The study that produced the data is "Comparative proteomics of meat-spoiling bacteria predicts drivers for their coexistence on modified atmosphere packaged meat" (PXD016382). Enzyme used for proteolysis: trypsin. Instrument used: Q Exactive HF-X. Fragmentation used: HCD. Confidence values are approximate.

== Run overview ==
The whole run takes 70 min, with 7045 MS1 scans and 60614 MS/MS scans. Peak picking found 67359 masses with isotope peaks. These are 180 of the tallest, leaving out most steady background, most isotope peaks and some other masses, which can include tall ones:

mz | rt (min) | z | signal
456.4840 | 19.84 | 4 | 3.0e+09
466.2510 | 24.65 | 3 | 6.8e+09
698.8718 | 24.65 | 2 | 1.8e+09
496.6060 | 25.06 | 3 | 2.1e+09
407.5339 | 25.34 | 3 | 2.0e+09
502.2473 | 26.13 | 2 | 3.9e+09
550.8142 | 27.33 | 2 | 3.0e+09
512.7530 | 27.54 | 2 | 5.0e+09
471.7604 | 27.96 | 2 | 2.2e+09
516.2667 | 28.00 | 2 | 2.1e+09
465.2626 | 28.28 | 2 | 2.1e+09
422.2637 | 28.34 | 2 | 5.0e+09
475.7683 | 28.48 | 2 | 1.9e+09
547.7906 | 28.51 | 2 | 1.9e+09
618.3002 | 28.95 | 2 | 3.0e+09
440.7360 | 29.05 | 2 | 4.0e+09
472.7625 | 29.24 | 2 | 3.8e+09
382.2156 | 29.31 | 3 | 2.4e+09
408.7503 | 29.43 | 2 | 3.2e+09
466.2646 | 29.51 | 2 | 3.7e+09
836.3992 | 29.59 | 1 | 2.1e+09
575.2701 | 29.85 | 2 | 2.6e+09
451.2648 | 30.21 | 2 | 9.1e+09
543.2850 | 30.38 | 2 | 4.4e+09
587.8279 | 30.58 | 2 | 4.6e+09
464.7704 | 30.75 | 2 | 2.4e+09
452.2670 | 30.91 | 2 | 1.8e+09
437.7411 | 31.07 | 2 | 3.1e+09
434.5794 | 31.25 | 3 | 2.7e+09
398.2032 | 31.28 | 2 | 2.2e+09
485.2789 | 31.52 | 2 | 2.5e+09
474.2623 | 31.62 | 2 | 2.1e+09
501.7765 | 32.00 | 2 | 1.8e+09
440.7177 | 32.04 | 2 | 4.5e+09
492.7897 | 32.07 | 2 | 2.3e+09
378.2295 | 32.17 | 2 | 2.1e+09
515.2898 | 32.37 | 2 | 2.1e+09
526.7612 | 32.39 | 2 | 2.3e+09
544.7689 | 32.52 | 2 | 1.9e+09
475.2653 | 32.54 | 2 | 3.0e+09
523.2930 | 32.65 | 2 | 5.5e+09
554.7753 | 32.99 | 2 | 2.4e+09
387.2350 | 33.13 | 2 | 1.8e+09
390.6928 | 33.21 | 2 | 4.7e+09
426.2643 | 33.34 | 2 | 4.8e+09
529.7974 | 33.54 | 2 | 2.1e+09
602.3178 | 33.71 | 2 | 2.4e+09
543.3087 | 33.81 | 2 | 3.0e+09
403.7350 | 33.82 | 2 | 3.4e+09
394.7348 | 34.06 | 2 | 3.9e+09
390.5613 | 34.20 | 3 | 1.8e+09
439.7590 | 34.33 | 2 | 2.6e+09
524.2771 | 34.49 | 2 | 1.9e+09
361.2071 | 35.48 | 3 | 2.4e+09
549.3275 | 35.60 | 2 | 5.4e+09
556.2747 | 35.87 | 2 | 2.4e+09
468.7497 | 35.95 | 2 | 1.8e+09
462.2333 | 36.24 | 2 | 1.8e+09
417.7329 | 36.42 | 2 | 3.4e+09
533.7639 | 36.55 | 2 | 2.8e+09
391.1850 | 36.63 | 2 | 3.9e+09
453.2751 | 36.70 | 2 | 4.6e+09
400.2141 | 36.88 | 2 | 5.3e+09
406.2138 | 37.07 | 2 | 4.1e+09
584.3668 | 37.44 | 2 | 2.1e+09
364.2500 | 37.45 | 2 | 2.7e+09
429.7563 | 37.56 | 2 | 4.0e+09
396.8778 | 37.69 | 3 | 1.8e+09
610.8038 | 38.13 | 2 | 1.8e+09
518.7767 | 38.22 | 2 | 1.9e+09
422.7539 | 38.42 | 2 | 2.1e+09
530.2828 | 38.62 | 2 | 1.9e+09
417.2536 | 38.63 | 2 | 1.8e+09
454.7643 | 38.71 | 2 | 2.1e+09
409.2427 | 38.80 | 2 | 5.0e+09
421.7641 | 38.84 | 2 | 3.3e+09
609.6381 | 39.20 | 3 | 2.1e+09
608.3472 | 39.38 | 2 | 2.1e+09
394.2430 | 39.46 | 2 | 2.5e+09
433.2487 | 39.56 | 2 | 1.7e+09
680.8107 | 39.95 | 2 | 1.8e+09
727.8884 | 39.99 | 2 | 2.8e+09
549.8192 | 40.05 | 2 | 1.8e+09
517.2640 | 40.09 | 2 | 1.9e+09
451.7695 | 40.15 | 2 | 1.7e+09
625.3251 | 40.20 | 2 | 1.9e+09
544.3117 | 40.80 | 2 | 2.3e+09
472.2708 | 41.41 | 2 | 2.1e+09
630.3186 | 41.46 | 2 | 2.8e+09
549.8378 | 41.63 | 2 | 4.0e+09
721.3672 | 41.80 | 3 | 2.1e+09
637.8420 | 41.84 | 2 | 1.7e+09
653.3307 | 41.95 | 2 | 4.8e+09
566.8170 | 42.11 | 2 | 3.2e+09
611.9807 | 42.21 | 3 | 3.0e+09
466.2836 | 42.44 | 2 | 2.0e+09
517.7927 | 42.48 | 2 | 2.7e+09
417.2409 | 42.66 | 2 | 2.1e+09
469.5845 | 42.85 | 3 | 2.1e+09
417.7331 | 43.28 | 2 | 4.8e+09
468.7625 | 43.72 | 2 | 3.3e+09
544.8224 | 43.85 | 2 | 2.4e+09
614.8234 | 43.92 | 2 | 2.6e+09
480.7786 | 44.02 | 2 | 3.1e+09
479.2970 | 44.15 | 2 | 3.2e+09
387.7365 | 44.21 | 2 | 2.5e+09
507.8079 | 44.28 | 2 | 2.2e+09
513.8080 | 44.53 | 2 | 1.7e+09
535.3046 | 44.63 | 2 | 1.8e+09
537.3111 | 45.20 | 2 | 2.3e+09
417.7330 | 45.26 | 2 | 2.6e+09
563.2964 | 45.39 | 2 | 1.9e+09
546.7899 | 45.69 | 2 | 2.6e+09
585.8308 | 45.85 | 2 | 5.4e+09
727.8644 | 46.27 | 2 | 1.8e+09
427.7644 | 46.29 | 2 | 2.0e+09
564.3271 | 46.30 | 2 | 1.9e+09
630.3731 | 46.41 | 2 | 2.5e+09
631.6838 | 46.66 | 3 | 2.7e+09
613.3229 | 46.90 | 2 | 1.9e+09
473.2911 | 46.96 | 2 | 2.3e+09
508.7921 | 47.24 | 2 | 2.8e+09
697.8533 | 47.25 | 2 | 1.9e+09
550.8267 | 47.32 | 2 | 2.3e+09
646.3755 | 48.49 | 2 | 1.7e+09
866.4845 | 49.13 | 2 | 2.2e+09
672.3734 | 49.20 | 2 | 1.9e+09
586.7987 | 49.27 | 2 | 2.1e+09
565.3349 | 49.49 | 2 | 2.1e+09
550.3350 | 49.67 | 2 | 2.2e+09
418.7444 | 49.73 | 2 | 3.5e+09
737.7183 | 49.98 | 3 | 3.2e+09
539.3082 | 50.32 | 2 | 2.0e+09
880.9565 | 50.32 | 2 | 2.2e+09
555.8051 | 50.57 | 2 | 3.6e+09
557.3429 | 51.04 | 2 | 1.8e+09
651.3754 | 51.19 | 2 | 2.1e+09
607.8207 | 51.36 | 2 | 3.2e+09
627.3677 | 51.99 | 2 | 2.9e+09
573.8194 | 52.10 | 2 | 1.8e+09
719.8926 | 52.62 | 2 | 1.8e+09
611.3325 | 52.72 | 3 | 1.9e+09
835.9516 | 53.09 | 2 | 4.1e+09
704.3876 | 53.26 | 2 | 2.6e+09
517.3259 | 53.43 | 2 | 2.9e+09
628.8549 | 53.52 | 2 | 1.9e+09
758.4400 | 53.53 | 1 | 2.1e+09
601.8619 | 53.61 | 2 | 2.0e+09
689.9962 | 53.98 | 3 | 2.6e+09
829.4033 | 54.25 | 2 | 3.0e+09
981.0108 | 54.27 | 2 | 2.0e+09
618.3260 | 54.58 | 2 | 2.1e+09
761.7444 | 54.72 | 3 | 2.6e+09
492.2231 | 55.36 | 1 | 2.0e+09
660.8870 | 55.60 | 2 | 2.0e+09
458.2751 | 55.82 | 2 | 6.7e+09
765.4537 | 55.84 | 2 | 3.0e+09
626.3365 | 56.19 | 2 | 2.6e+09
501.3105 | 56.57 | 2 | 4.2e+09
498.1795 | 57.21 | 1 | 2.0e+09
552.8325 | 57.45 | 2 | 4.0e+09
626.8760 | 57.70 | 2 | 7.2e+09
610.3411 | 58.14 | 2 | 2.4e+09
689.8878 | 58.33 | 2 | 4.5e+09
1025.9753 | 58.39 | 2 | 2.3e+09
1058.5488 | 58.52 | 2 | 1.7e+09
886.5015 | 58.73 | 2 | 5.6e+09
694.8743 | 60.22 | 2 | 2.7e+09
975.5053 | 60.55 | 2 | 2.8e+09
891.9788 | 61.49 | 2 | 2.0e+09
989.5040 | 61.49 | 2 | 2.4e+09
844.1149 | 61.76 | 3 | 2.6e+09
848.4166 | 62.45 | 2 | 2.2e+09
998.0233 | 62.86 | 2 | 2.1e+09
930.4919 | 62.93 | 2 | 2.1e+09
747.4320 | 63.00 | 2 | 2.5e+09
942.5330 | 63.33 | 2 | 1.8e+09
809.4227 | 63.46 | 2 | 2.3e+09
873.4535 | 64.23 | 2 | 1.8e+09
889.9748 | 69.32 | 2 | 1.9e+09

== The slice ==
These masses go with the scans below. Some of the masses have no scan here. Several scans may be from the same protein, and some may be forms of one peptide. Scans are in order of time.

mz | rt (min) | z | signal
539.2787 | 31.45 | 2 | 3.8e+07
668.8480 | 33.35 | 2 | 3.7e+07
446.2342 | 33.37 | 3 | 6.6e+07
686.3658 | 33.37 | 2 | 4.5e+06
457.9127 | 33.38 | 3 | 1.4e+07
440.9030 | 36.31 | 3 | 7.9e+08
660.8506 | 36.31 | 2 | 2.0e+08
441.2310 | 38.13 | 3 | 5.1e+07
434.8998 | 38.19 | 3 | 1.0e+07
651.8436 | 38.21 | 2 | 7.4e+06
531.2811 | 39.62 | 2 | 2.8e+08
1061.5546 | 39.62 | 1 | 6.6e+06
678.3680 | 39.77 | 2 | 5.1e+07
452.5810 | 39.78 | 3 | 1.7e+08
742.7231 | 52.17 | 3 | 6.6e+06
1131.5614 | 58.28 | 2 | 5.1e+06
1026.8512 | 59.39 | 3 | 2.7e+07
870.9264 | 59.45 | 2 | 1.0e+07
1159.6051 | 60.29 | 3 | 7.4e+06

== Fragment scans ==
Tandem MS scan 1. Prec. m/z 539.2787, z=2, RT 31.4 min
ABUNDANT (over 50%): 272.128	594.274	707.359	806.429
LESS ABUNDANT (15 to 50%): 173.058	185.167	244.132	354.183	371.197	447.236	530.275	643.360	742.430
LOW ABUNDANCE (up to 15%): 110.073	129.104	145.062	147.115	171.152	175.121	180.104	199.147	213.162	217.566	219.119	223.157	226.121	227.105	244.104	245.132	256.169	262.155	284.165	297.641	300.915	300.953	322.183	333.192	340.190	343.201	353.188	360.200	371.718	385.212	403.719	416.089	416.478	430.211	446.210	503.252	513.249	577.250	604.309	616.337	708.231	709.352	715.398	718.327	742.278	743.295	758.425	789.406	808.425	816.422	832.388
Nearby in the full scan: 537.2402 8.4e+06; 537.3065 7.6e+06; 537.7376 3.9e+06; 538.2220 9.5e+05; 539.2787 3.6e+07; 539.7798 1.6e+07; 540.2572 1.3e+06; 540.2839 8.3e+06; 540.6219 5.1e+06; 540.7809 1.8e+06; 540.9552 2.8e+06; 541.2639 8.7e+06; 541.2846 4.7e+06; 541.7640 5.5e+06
Assignments:
175.121 y1
262.155 y2
333.192 y3
447.236 y4
594.274 y5
297.641 y5(2+)
707.359 y6
354.183 y6(2+)
806.429 y7
403.719 y7(2+)
173.058 b2
272.128 b3
371.197 b4
430.211 y4-17
577.250 y5-17
643.360 y6-64
322.183 y6-64(2+)
742.430 y7-64
789.406 y7-17
371.718 y7-64(2+)
353.188 b4-18
145.062 a2
244.132 a3
343.201 a4
530.275 p-18(2+)
171.152 internal-VV-28
185.167 internal-VI-28
199.147 internal-VV
213.162 internal-VI
256.169 internal-GVV
360.200 internal-VIM(ox)
446.210 internal-IM(ox)NA
Interpretation: DGVVIM(ox)NASR (prob. 99%)
From: D-2-hydroxyacid dehydrogenase (C122C_0985, A0A9Q3SW06)

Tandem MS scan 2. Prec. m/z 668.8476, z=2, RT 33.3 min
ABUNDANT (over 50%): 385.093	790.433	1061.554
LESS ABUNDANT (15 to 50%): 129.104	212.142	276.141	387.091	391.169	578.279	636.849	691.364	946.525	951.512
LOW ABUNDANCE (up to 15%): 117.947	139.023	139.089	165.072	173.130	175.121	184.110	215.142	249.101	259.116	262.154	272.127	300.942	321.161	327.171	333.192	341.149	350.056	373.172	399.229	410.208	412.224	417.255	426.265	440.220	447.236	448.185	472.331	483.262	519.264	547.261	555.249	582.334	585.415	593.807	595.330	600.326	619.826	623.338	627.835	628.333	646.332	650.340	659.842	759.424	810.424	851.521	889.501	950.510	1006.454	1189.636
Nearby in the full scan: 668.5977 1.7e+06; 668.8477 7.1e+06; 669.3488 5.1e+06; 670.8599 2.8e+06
Compared with scan 1, the neutral mass is about 259.14 Da heavier. Shared peaks include scan 1's y1, y2, y3 and y4.
Assignments:
175.121 y1
262.154 y2
333.192 y3
447.236 y4
578.279 y5
691.364 y6
790.433 y7
889.501 y8
946.525 y9
1061.554 y10
595.330 y11(2+)
276.141 b2
391.169 b3
547.261 b5
646.332 b6
212.142 b2-64
259.116 b2-17
327.171 b3-64
483.262 b5-64
582.334 b6-64
519.264 a5
636.849 p-64(2+)
659.842 p-18(2+)
272.127 internal-DGV
Interpretation: M(ox)KDGVVIMNASR (prob. 99%)
From: D-2-hydroxyacid dehydrogenase (C122C_0985, A0A9Q3SW06)

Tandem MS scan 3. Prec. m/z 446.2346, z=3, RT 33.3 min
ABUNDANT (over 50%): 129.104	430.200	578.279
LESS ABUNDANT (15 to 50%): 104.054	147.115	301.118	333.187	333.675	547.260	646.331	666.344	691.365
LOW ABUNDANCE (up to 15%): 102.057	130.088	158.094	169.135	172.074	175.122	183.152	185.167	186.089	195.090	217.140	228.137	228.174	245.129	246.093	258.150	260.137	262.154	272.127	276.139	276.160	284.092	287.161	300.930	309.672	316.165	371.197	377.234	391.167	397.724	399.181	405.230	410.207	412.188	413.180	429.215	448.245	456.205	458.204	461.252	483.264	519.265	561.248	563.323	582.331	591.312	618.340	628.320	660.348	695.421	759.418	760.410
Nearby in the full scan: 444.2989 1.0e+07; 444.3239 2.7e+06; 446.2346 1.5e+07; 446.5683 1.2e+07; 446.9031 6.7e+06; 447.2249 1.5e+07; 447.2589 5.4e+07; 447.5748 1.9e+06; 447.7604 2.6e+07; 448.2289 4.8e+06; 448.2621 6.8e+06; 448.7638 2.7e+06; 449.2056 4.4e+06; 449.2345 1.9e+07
The same neutral mass as scan 2, at another charge and at about the same time. Shared peaks include scan 2's b3, b5, b6, y1, y2, y3, y5 and y6.
Assignments:
175.122 y1
262.154 y2
333.187 y3
578.279 y5
691.365 y6
276.139 b2
391.167 b3
547.260 b5
646.331 b6
759.418 b7
158.094 y1-17
245.129 y2-17
316.165 y3-17
561.248 y5-17
483.264 b5-64
582.331 b6-64
628.320 b6-18
695.421 b7-64
519.265 a5
186.089 internal-NA
246.093 internal-MN
272.127 internal-DGV
371.197 internal-DGVV
104.054 imm. M
Interpretation: M(ox)KDGVVIMNASR (prob. 99%)
From: D-2-hydroxyacid dehydrogenase (C122C_0985, A0A9Q3SW06)

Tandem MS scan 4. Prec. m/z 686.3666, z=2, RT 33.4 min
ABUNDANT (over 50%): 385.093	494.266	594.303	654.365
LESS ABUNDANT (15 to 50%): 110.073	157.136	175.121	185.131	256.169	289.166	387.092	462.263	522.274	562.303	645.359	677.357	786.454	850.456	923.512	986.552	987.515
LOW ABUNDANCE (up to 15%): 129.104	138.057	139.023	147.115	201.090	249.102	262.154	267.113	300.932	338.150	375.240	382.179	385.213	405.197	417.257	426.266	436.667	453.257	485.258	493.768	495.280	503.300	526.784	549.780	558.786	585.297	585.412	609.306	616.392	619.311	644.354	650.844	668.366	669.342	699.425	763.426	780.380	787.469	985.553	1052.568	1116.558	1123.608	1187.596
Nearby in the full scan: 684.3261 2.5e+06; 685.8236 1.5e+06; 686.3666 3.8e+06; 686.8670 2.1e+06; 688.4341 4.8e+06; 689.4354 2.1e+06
Assignments:
175.121 y1
262.154 y2
375.240 y3
503.300 y4
616.392 y5
763.426 y6
850.456 y7
987.515 y8
494.266 y8(2+)
1116.558 y9
558.786 y9(2+)
1187.596 y10
594.303 y10(2+)
650.844 y11(2+)
185.131 b2
256.169 b3
385.213 b4
522.274 b5
609.306 b6
699.425 y6-64
786.454 y7-64
923.512 y8-64
462.263 y8-64(2+)
485.258 y8-18(2+)
1052.568 y9-64
526.784 y9-64(2+)
549.780 y9-18(2+)
562.303 y10-64(2+)
585.297 y10-18(2+)
157.136 a2
654.365 p-64(2+)
677.357 p-18(2+)
338.150 internal-AEH
110.073 imm. H
Interpretation: AIAEHSM(ox)IQLSR (prob. 99%)
From: D-2-hydroxyacid dehydrogenase (C122C_0985, A0A9Q3SW06)

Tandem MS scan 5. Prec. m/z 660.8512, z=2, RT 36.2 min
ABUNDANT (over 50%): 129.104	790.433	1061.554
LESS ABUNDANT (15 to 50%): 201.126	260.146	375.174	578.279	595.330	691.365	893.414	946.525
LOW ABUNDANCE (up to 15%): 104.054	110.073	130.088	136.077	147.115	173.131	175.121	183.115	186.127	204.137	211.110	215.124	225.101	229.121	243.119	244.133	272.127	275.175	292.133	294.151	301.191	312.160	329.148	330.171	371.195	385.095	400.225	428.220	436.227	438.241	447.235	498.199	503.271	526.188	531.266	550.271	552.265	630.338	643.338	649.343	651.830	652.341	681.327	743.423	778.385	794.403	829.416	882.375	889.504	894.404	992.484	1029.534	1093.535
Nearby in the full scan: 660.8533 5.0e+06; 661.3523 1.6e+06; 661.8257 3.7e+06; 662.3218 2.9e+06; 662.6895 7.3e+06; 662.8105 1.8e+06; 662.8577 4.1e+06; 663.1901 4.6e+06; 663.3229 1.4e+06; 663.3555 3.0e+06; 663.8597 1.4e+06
Compared with scan 2, the neutral mass is about 15.99 Da lighter. The peaks in common include that scan's y4, y5, y6, y7, y8, y9, y10 and y11(2+). Shifted by that mass: that scan's b2 to 260.146, b3 to 375.174, b5 to 531.266, b6 to 630.338.
Assignments:
175.121 y1
447.235 y4
578.279 y5
691.365 y6
790.433 y7
889.504 y8
946.525 y9
1061.554 y10
595.330 y11(2+)
260.146 b2
375.174 b3
531.266 b5
630.338 b6
743.423 b7
243.119 b2-17
503.271 a5
652.341 p-17(2+)
244.133 internal-KD
272.127 internal-DGV
371.195 internal-DGVV
400.225 internal-KDGV
104.054 imm. M
Interpretation: MKDGVVIMNASR (prob. 99%)
From: D-2-hydroxyacid dehydrogenase (C122C_0985, A0A9Q3SW06)
Likely co-fragmented peptide: EVTVDEVNAAM(ox)K (2+), giving y1 147.115, b2 229.121, y2 294.151, b3 330.171, y4 436.227, y5 550.271, y6 649.343, y7 778.385, y8 893.414, y9 992.484, y10 1093.535

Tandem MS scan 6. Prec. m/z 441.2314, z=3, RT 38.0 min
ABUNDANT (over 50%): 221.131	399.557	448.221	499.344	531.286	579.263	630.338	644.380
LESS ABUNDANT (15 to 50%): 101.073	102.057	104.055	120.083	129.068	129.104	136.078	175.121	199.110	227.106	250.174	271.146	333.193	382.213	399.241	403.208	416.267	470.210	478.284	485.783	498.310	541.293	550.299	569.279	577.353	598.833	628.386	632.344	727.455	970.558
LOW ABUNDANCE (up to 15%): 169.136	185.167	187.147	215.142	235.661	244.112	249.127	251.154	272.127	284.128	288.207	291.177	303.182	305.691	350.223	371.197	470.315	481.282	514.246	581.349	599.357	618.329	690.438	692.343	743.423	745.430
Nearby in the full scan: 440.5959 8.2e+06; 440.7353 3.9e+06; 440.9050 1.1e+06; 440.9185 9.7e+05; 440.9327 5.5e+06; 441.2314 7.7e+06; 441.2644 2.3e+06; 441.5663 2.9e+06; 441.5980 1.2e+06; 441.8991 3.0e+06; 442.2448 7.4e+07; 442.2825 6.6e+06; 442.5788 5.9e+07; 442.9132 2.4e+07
Against scan 5, the neutral mass is about 0.98 Da heavier. Recurring here: that scan's b6, b7 and y1. Moved by the same mass: that scan's y4 to 448.221, y5 to 579.263, y6 to 692.343.
Assignments:
175.121 y1
333.193 y3
448.221 y4
579.263 y5
692.343 y6
630.338 b6
743.423 b7
104.055 imm. M
Interpretation: MKDGVVIMN(deam)ASR (prob. 80%)
From: D-2-hydroxyacid dehydrogenase (C122C_0985, A0A9Q3SW06), if the peptide is right

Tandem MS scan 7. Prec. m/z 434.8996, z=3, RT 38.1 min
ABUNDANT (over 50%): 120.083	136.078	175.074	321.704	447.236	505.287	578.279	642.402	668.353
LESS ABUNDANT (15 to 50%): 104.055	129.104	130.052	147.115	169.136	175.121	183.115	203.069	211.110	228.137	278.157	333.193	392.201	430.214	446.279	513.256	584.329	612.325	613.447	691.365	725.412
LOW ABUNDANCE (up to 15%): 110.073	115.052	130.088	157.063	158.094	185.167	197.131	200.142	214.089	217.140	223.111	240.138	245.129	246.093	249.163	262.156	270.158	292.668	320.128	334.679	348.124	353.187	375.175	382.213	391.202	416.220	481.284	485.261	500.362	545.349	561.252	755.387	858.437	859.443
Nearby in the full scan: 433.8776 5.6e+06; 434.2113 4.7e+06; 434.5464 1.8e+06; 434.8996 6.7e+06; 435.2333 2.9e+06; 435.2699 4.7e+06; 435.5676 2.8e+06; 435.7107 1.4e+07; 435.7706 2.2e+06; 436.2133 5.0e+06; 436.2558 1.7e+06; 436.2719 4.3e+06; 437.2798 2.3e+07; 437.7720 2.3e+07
Against scan 5, this peptide measures about 18.01 Da lighter. Recurring here: that scan's y1, y4, y5 and y6. Shifted by that mass: scan 5's b5 to 513.256, b6 to 612.325, b7 to 725.412.
Assignments:
175.121 y1
262.156 y2
333.193 y3
447.236 y4
578.279 y5
691.365 y6
513.256 b5
612.325 b6
725.412 b7
158.094 y1-17
245.129 y2-17
430.214 y4-17
561.252 y5-17
485.261 a5
584.329 a6
353.187 internal-D(-h2o)GVV
382.213 internal-KD(-h2o)GV
104.055 imm. M
Interpretation: MKD(-h2o)GVVIMNASR (prob. 70%)
From: D-2-hydroxyacid dehydrogenase (C122C_0985, A0A9Q3SW06), if the peptide is right

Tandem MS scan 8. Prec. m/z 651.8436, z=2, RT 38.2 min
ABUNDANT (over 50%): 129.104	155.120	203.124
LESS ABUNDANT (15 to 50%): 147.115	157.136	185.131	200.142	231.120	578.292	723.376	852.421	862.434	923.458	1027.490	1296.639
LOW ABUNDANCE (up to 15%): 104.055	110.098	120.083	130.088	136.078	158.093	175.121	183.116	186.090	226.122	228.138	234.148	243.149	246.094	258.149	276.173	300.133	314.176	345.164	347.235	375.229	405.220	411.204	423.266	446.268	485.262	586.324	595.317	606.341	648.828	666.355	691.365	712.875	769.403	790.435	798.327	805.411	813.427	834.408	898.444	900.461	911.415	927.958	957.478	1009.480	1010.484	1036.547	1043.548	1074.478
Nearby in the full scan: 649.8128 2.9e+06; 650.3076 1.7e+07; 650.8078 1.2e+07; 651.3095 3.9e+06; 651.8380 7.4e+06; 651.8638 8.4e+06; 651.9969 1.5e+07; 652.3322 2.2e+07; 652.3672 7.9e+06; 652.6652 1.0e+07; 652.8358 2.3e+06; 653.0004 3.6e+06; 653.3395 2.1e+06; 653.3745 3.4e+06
Assignments:
175.121 y1
691.365 y6
790.435 y7
1043.548 y10
586.324 y11(2+)
158.093 y1-17
104.055 imm. M
Interpretation: MKD(-h2o)GVVIMNASR (prob. 40%)
From: D-2-hydroxyacid dehydrogenase (C122C_0985, A0A9Q3SW06), if the peptide is right

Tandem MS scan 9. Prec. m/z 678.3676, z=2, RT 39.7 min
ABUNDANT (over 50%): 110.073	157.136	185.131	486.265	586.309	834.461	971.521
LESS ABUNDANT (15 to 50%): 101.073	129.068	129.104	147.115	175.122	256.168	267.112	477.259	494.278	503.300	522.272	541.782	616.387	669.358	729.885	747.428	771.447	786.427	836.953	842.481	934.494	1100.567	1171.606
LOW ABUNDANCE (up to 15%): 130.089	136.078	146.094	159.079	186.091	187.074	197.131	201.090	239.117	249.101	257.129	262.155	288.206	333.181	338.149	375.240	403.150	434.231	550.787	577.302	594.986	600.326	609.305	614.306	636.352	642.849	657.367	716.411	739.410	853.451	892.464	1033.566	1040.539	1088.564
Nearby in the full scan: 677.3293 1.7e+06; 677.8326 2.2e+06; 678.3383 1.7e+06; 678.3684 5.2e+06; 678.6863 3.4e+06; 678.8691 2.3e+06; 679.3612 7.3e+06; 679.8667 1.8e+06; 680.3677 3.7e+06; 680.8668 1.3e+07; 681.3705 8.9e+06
Relative to scan 4, this peptide measures about 16.00 Da lighter. Recurring here: that scan's b3, b5, b6, y1, y2, y3, y4 and y5. Shifted by that mass, divided by the ion's charge: scan 4's y6 to 747.428, y7 to 834.461, y8 to 971.521, y8(2+) to 486.265, y9 to 1100.567.
Assignments:
175.122 y1
262.155 y2
375.240 y3
503.300 y4
616.387 y5
747.428 y6
834.461 y7
971.521 y8
486.265 y8(2+)
1100.567 y9
550.787 y9(2+)
1171.606 y10
586.309 y10(2+)
642.849 y11(2+)
185.131 b2
256.168 b3
522.272 b5
609.305 b6
477.259 y8-18(2+)
541.782 y9-18(2+)
577.302 y10-18(2+)
157.136 a2
494.278 a5
669.358 p-18(2+)
201.090 internal-AE
239.117 internal-EH-28
249.101 internal-EH-18
267.112 internal-EH
338.149 internal-AEH
101.073 imm. Q
110.073 imm. H
Interpretation: AIAEHSMIQLSR (prob. 99%)
From: D-2-hydroxyacid dehydrogenase (C122C_0985, A0A9Q3SW06)

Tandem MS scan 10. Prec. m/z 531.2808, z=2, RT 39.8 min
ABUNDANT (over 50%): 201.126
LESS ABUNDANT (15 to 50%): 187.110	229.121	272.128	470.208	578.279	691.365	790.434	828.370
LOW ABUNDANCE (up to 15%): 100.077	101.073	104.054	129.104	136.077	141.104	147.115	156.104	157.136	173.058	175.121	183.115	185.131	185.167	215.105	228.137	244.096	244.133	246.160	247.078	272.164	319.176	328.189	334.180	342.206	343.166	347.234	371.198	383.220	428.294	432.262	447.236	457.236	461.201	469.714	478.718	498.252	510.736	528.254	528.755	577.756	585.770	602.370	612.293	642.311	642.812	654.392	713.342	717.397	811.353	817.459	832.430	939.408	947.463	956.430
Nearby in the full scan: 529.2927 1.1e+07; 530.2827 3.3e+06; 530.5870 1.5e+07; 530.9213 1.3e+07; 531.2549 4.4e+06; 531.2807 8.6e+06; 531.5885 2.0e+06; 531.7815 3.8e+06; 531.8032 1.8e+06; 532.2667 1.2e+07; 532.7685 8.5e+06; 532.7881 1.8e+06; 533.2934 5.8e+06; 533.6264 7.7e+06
Relative to scan 1, the neutral mass is about 16.00 Da lighter. The peaks in common include scan 1's b2, b3, b4, y1 and y4. Moved by the same mass: scan 1's y5 to 578.279, y6 to 691.365, y7 to 790.434.
Assignments:
175.121 y1
447.236 y4
578.279 y5
691.365 y6
790.434 y7
173.058 b2
272.128 b3
371.198 b4
244.133 a3
104.054 imm. M
Interpretation: DGVVIMNASR (prob. 99%)
From: D-2-hydroxyacid dehydrogenase (C122C_0985, A0A9Q3SW06)

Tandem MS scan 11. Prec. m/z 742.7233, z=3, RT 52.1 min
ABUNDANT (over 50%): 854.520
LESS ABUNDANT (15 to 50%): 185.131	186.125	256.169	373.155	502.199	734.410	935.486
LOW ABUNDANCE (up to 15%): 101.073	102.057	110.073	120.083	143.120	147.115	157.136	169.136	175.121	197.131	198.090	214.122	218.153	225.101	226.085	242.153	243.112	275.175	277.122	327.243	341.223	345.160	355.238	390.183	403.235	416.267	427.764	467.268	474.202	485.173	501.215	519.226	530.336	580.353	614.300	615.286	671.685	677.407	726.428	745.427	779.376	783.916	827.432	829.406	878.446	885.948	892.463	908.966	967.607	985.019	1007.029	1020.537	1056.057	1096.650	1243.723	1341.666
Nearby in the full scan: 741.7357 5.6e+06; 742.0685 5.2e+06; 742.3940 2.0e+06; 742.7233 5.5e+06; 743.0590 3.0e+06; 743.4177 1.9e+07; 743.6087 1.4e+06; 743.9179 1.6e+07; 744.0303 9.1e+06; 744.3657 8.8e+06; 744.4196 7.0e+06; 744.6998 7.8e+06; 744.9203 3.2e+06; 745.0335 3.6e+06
Assignments:
175.121 y1
783.916 y14(2+)
827.432 y15(2+)
908.966 y16(2+)
1007.029 y18(2+)
671.685 y18(3+)
214.122 b2
186.125 a2
101.073 imm. Q
102.057 imm. E
110.073 imm. H
Interpretation: NVPVYSPNAIAEHSMIQLSR (prob. 75%)
From: D-2-hydroxyacid dehydrogenase (C122C_0985, A0A9Q3SW06), if the peptide is right

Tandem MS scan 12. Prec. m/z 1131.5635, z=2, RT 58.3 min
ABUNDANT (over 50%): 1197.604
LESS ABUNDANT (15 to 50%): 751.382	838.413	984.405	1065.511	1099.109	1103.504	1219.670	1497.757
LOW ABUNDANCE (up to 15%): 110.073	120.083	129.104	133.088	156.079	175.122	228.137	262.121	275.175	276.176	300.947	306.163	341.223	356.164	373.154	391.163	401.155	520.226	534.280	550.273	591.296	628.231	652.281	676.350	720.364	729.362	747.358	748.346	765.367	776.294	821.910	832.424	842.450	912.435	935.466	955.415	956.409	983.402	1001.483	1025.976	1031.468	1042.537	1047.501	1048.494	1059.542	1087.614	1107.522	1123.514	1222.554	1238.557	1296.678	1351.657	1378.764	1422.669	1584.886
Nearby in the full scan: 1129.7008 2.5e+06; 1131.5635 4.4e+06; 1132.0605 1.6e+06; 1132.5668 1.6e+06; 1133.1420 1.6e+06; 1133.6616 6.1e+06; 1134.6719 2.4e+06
Assignments:
156.079 y1
356.164 y3
751.382 y7
838.413 y8
1001.483 y9
1197.604 y11
1296.678 y12
1497.757 y14
391.163 b3
652.281 b5
765.367 b6
1065.511 b9
373.154 b3-18
520.226 b4-18
747.358 b6-18
748.346 b6-17
1047.501 b9-18
1048.494 b9-17
228.137 internal-NI
262.121 internal-FN
110.073 imm. H
120.083 imm. F
Interpretation: EFNFNISNVPVYSPNAIAEH (prob. 90%)
From: D-2-hydroxyacid dehydrogenase (C122C_0985, A0A9Q3SW06)

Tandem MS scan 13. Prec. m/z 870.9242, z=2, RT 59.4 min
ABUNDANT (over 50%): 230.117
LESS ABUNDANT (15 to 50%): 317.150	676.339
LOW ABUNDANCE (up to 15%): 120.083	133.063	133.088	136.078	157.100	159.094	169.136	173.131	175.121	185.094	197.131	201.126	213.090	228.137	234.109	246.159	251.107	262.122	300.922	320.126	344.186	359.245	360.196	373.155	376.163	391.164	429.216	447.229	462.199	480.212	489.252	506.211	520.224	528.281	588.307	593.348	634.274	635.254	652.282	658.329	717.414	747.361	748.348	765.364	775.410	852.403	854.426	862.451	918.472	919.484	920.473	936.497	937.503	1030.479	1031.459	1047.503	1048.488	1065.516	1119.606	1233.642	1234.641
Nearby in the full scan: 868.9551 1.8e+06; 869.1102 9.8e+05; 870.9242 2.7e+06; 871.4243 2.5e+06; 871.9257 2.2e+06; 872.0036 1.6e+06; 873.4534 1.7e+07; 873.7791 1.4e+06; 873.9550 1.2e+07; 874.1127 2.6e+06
Relative to scan 12, this peptide measures about 521.28 Da lighter. The peaks in common include that scan's b3, b5, b6 and b9. Moved by the same mass: scan 12's y9 to 480.212 (y4 here), y11 to 676.339 (y6 here), y12 to 775.410 (y7 here).
Assignments:
133.063 y1
230.117 y2
317.150 y3
480.212 y4
676.339 y6
775.410 y7
391.164 b3
652.282 b5
765.364 b6
852.403 b7
1065.516 b9
213.090 y2-17
658.329 y6-18
373.155 b3-18
520.224 b4-18
634.274 b5-18
635.254 b5-17
747.361 b6-18
1047.503 b9-18
1048.488 b9-17
157.100 internal-SP-28
169.136 internal-VP-28
173.131 internal-IS-28
185.094 internal-SP
197.131 internal-VP
201.126 internal-IS
228.137 internal-NI
251.107 internal-YS
262.122 internal-FN
360.196 internal-PVY
376.163 internal-NFN
429.216 internal-NISN
447.229 internal-PVYS
489.252 internal-NFNI
120.083 imm. F
136.078 imm. Y
Interpretation: EFNFNISNVPVYSPN (prob. 99%)
From: D-2-hydroxyacid dehydrogenase (C122C_0985, A0A9Q3SW06)

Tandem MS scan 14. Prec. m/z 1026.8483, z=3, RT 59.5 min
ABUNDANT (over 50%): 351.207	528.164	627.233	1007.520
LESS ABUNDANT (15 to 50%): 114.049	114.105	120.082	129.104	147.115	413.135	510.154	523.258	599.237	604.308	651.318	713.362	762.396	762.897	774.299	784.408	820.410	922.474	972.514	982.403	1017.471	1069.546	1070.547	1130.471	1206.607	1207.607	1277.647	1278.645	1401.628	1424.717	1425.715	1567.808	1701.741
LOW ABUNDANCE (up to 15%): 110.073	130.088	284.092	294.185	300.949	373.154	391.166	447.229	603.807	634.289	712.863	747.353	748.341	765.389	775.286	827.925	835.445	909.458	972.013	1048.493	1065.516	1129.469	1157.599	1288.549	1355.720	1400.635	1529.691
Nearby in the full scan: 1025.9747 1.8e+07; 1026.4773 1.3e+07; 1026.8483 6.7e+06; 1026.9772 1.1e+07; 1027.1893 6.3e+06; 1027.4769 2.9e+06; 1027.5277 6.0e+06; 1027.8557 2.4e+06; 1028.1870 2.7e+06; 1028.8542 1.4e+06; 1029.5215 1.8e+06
Against scan 12, this peptide measures about 816.41 Da heavier. Recurring here: scan 12's b3 and b9. Shifted by that mass: that scan's y7 to 1567.808 (y14 here).
Assignments:
835.445 y7
972.514 y8
1567.808 y14
784.408 y14(2+)
827.925 y15(2+)
909.458 y16(2+)
1007.520 y18(2+)
1157.599 y21(2+)
391.166 b3
1065.516 b9
373.154 b3-18
747.353 b6-18
748.341 b6-17
1048.493 b9-17
110.073 imm. H
120.082 imm. F
Interpretation: EFNFNISNVPVYSPNAIAEHSMIQ(deam)LSR (prob. 55%)
From: D-2-hydroxyacid dehydrogenase (C122C_0985, A0A9Q3SW06), if the peptide is right

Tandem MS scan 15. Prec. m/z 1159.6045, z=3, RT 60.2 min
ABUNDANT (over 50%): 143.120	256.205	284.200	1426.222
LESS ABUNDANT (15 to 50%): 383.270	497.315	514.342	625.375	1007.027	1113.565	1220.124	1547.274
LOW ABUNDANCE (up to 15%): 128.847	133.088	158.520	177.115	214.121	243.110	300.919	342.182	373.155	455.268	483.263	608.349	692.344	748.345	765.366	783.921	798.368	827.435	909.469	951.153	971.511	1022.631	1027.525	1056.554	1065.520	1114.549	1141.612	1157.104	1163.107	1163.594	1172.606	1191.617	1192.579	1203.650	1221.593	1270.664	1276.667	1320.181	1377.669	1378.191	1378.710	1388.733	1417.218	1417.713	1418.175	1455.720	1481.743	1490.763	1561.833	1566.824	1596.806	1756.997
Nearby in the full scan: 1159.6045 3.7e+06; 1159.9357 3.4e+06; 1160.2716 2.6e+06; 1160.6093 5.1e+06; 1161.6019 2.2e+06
Assignments:
971.511 y8
1566.824 y14
783.921 y14(2+)
827.435 y15(2+)
1007.027 y18(2+)
1056.554 y19(2+)
1113.565 y20(2+)
1157.104 y21(2+)
1270.664 y23(2+)
Interpretation: EAAKEFNFNISNVPVYSPNAIAEHSMIQLSR (prob. 55%)
From: D-2-hydroxyacid dehydrogenase (C122C_0985, A0A9Q3SW06), if the peptide is right

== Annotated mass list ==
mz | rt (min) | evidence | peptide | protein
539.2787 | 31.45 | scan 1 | DGVVIM(ox)NASR | D-2-hydroxyacid dehydrogenase (A0A9Q3SW06)
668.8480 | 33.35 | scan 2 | M(ox)KDGVVIMNASR | D-2-hydroxyacid dehydrogenase (A0A9Q3SW06)
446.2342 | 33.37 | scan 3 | M(ox)KDGVVIMNASR | D-2-hydroxyacid dehydrogenase (A0A9Q3SW06)
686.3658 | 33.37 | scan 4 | AIAEHSM(ox)IQLSR | D-2-hydroxyacid dehydrogenase (A0A9Q3SW06)
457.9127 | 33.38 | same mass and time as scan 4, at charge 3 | AIAEHSM(ox)IQLSR | D-2-hydroxyacid dehydrogenase (A0A9Q3SW06)
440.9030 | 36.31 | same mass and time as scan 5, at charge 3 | MKDGVVIMNASR | D-2-hydroxyacid dehydrogenase (A0A9Q3SW06)
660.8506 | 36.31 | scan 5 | MKDGVVIMNASR | D-2-hydroxyacid dehydrogenase (A0A9Q3SW06)
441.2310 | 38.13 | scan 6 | MKDGVVIMN(deam)ASR (uncertain) | D-2-hydroxyacid dehydrogenase (A0A9Q3SW06), if the peptide is right
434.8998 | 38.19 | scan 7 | MKD(-h2o)GVVIMNASR (uncertain) | D-2-hydroxyacid dehydrogenase (A0A9Q3SW06), if the peptide is right
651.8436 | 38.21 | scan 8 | MKD(-h2o)GVVIMNASR (only a guess) | D-2-hydroxyacid dehydrogenase (A0A9Q3SW06), if the peptide is right
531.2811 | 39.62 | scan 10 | DGVVIMNASR | D-2-hydroxyacid dehydrogenase (A0A9Q3SW06)
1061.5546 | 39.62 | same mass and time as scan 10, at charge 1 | DGVVIMNASR | D-2-hydroxyacid dehydrogenase (A0A9Q3SW06)
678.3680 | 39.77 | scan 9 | AIAEHSMIQLSR | D-2-hydroxyacid dehydrogenase (A0A9Q3SW06)
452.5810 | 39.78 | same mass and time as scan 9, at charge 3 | AIAEHSMIQLSR | D-2-hydroxyacid dehydrogenase (A0A9Q3SW06)
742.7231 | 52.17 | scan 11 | NVPVYSPNAIAEHSMIQLSR (uncertain) | D-2-hydroxyacid dehydrogenase (A0A9Q3SW06), if the peptide is right
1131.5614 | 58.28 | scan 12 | EFNFNISNVPVYSPNAIAEH | D-2-hydroxyacid dehydrogenase (A0A9Q3SW06)
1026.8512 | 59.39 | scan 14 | EFNFNISNVPVYSPNAIAEHSMIQ(deam)LSR (uncertain) | D-2-hydroxyacid dehydrogenase (A0A9Q3SW06), if the peptide is right
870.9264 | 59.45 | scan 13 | EFNFNISNVPVYSPN | D-2-hydroxyacid dehydrogenase (A0A9Q3SW06)
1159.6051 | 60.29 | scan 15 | EAAKEFNFNISNVPVYSPNAIAEHSMIQLSR (uncertain) | D-2-hydroxyacid dehydrogenase (A0A9Q3SW06), if the peptide is right

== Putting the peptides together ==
- Scans 1, 2, 3, 4, 5, 9, 10, 12 and 13: 5 peptides of D-2-hydroxyacid dehydrogenase (C122C_0985, A0A9Q3SW06). These scans cover residues 90-116 and 224-235 of its 331 residues. Scans 6, 7, 8, 11, 14 and 15 may belong here too.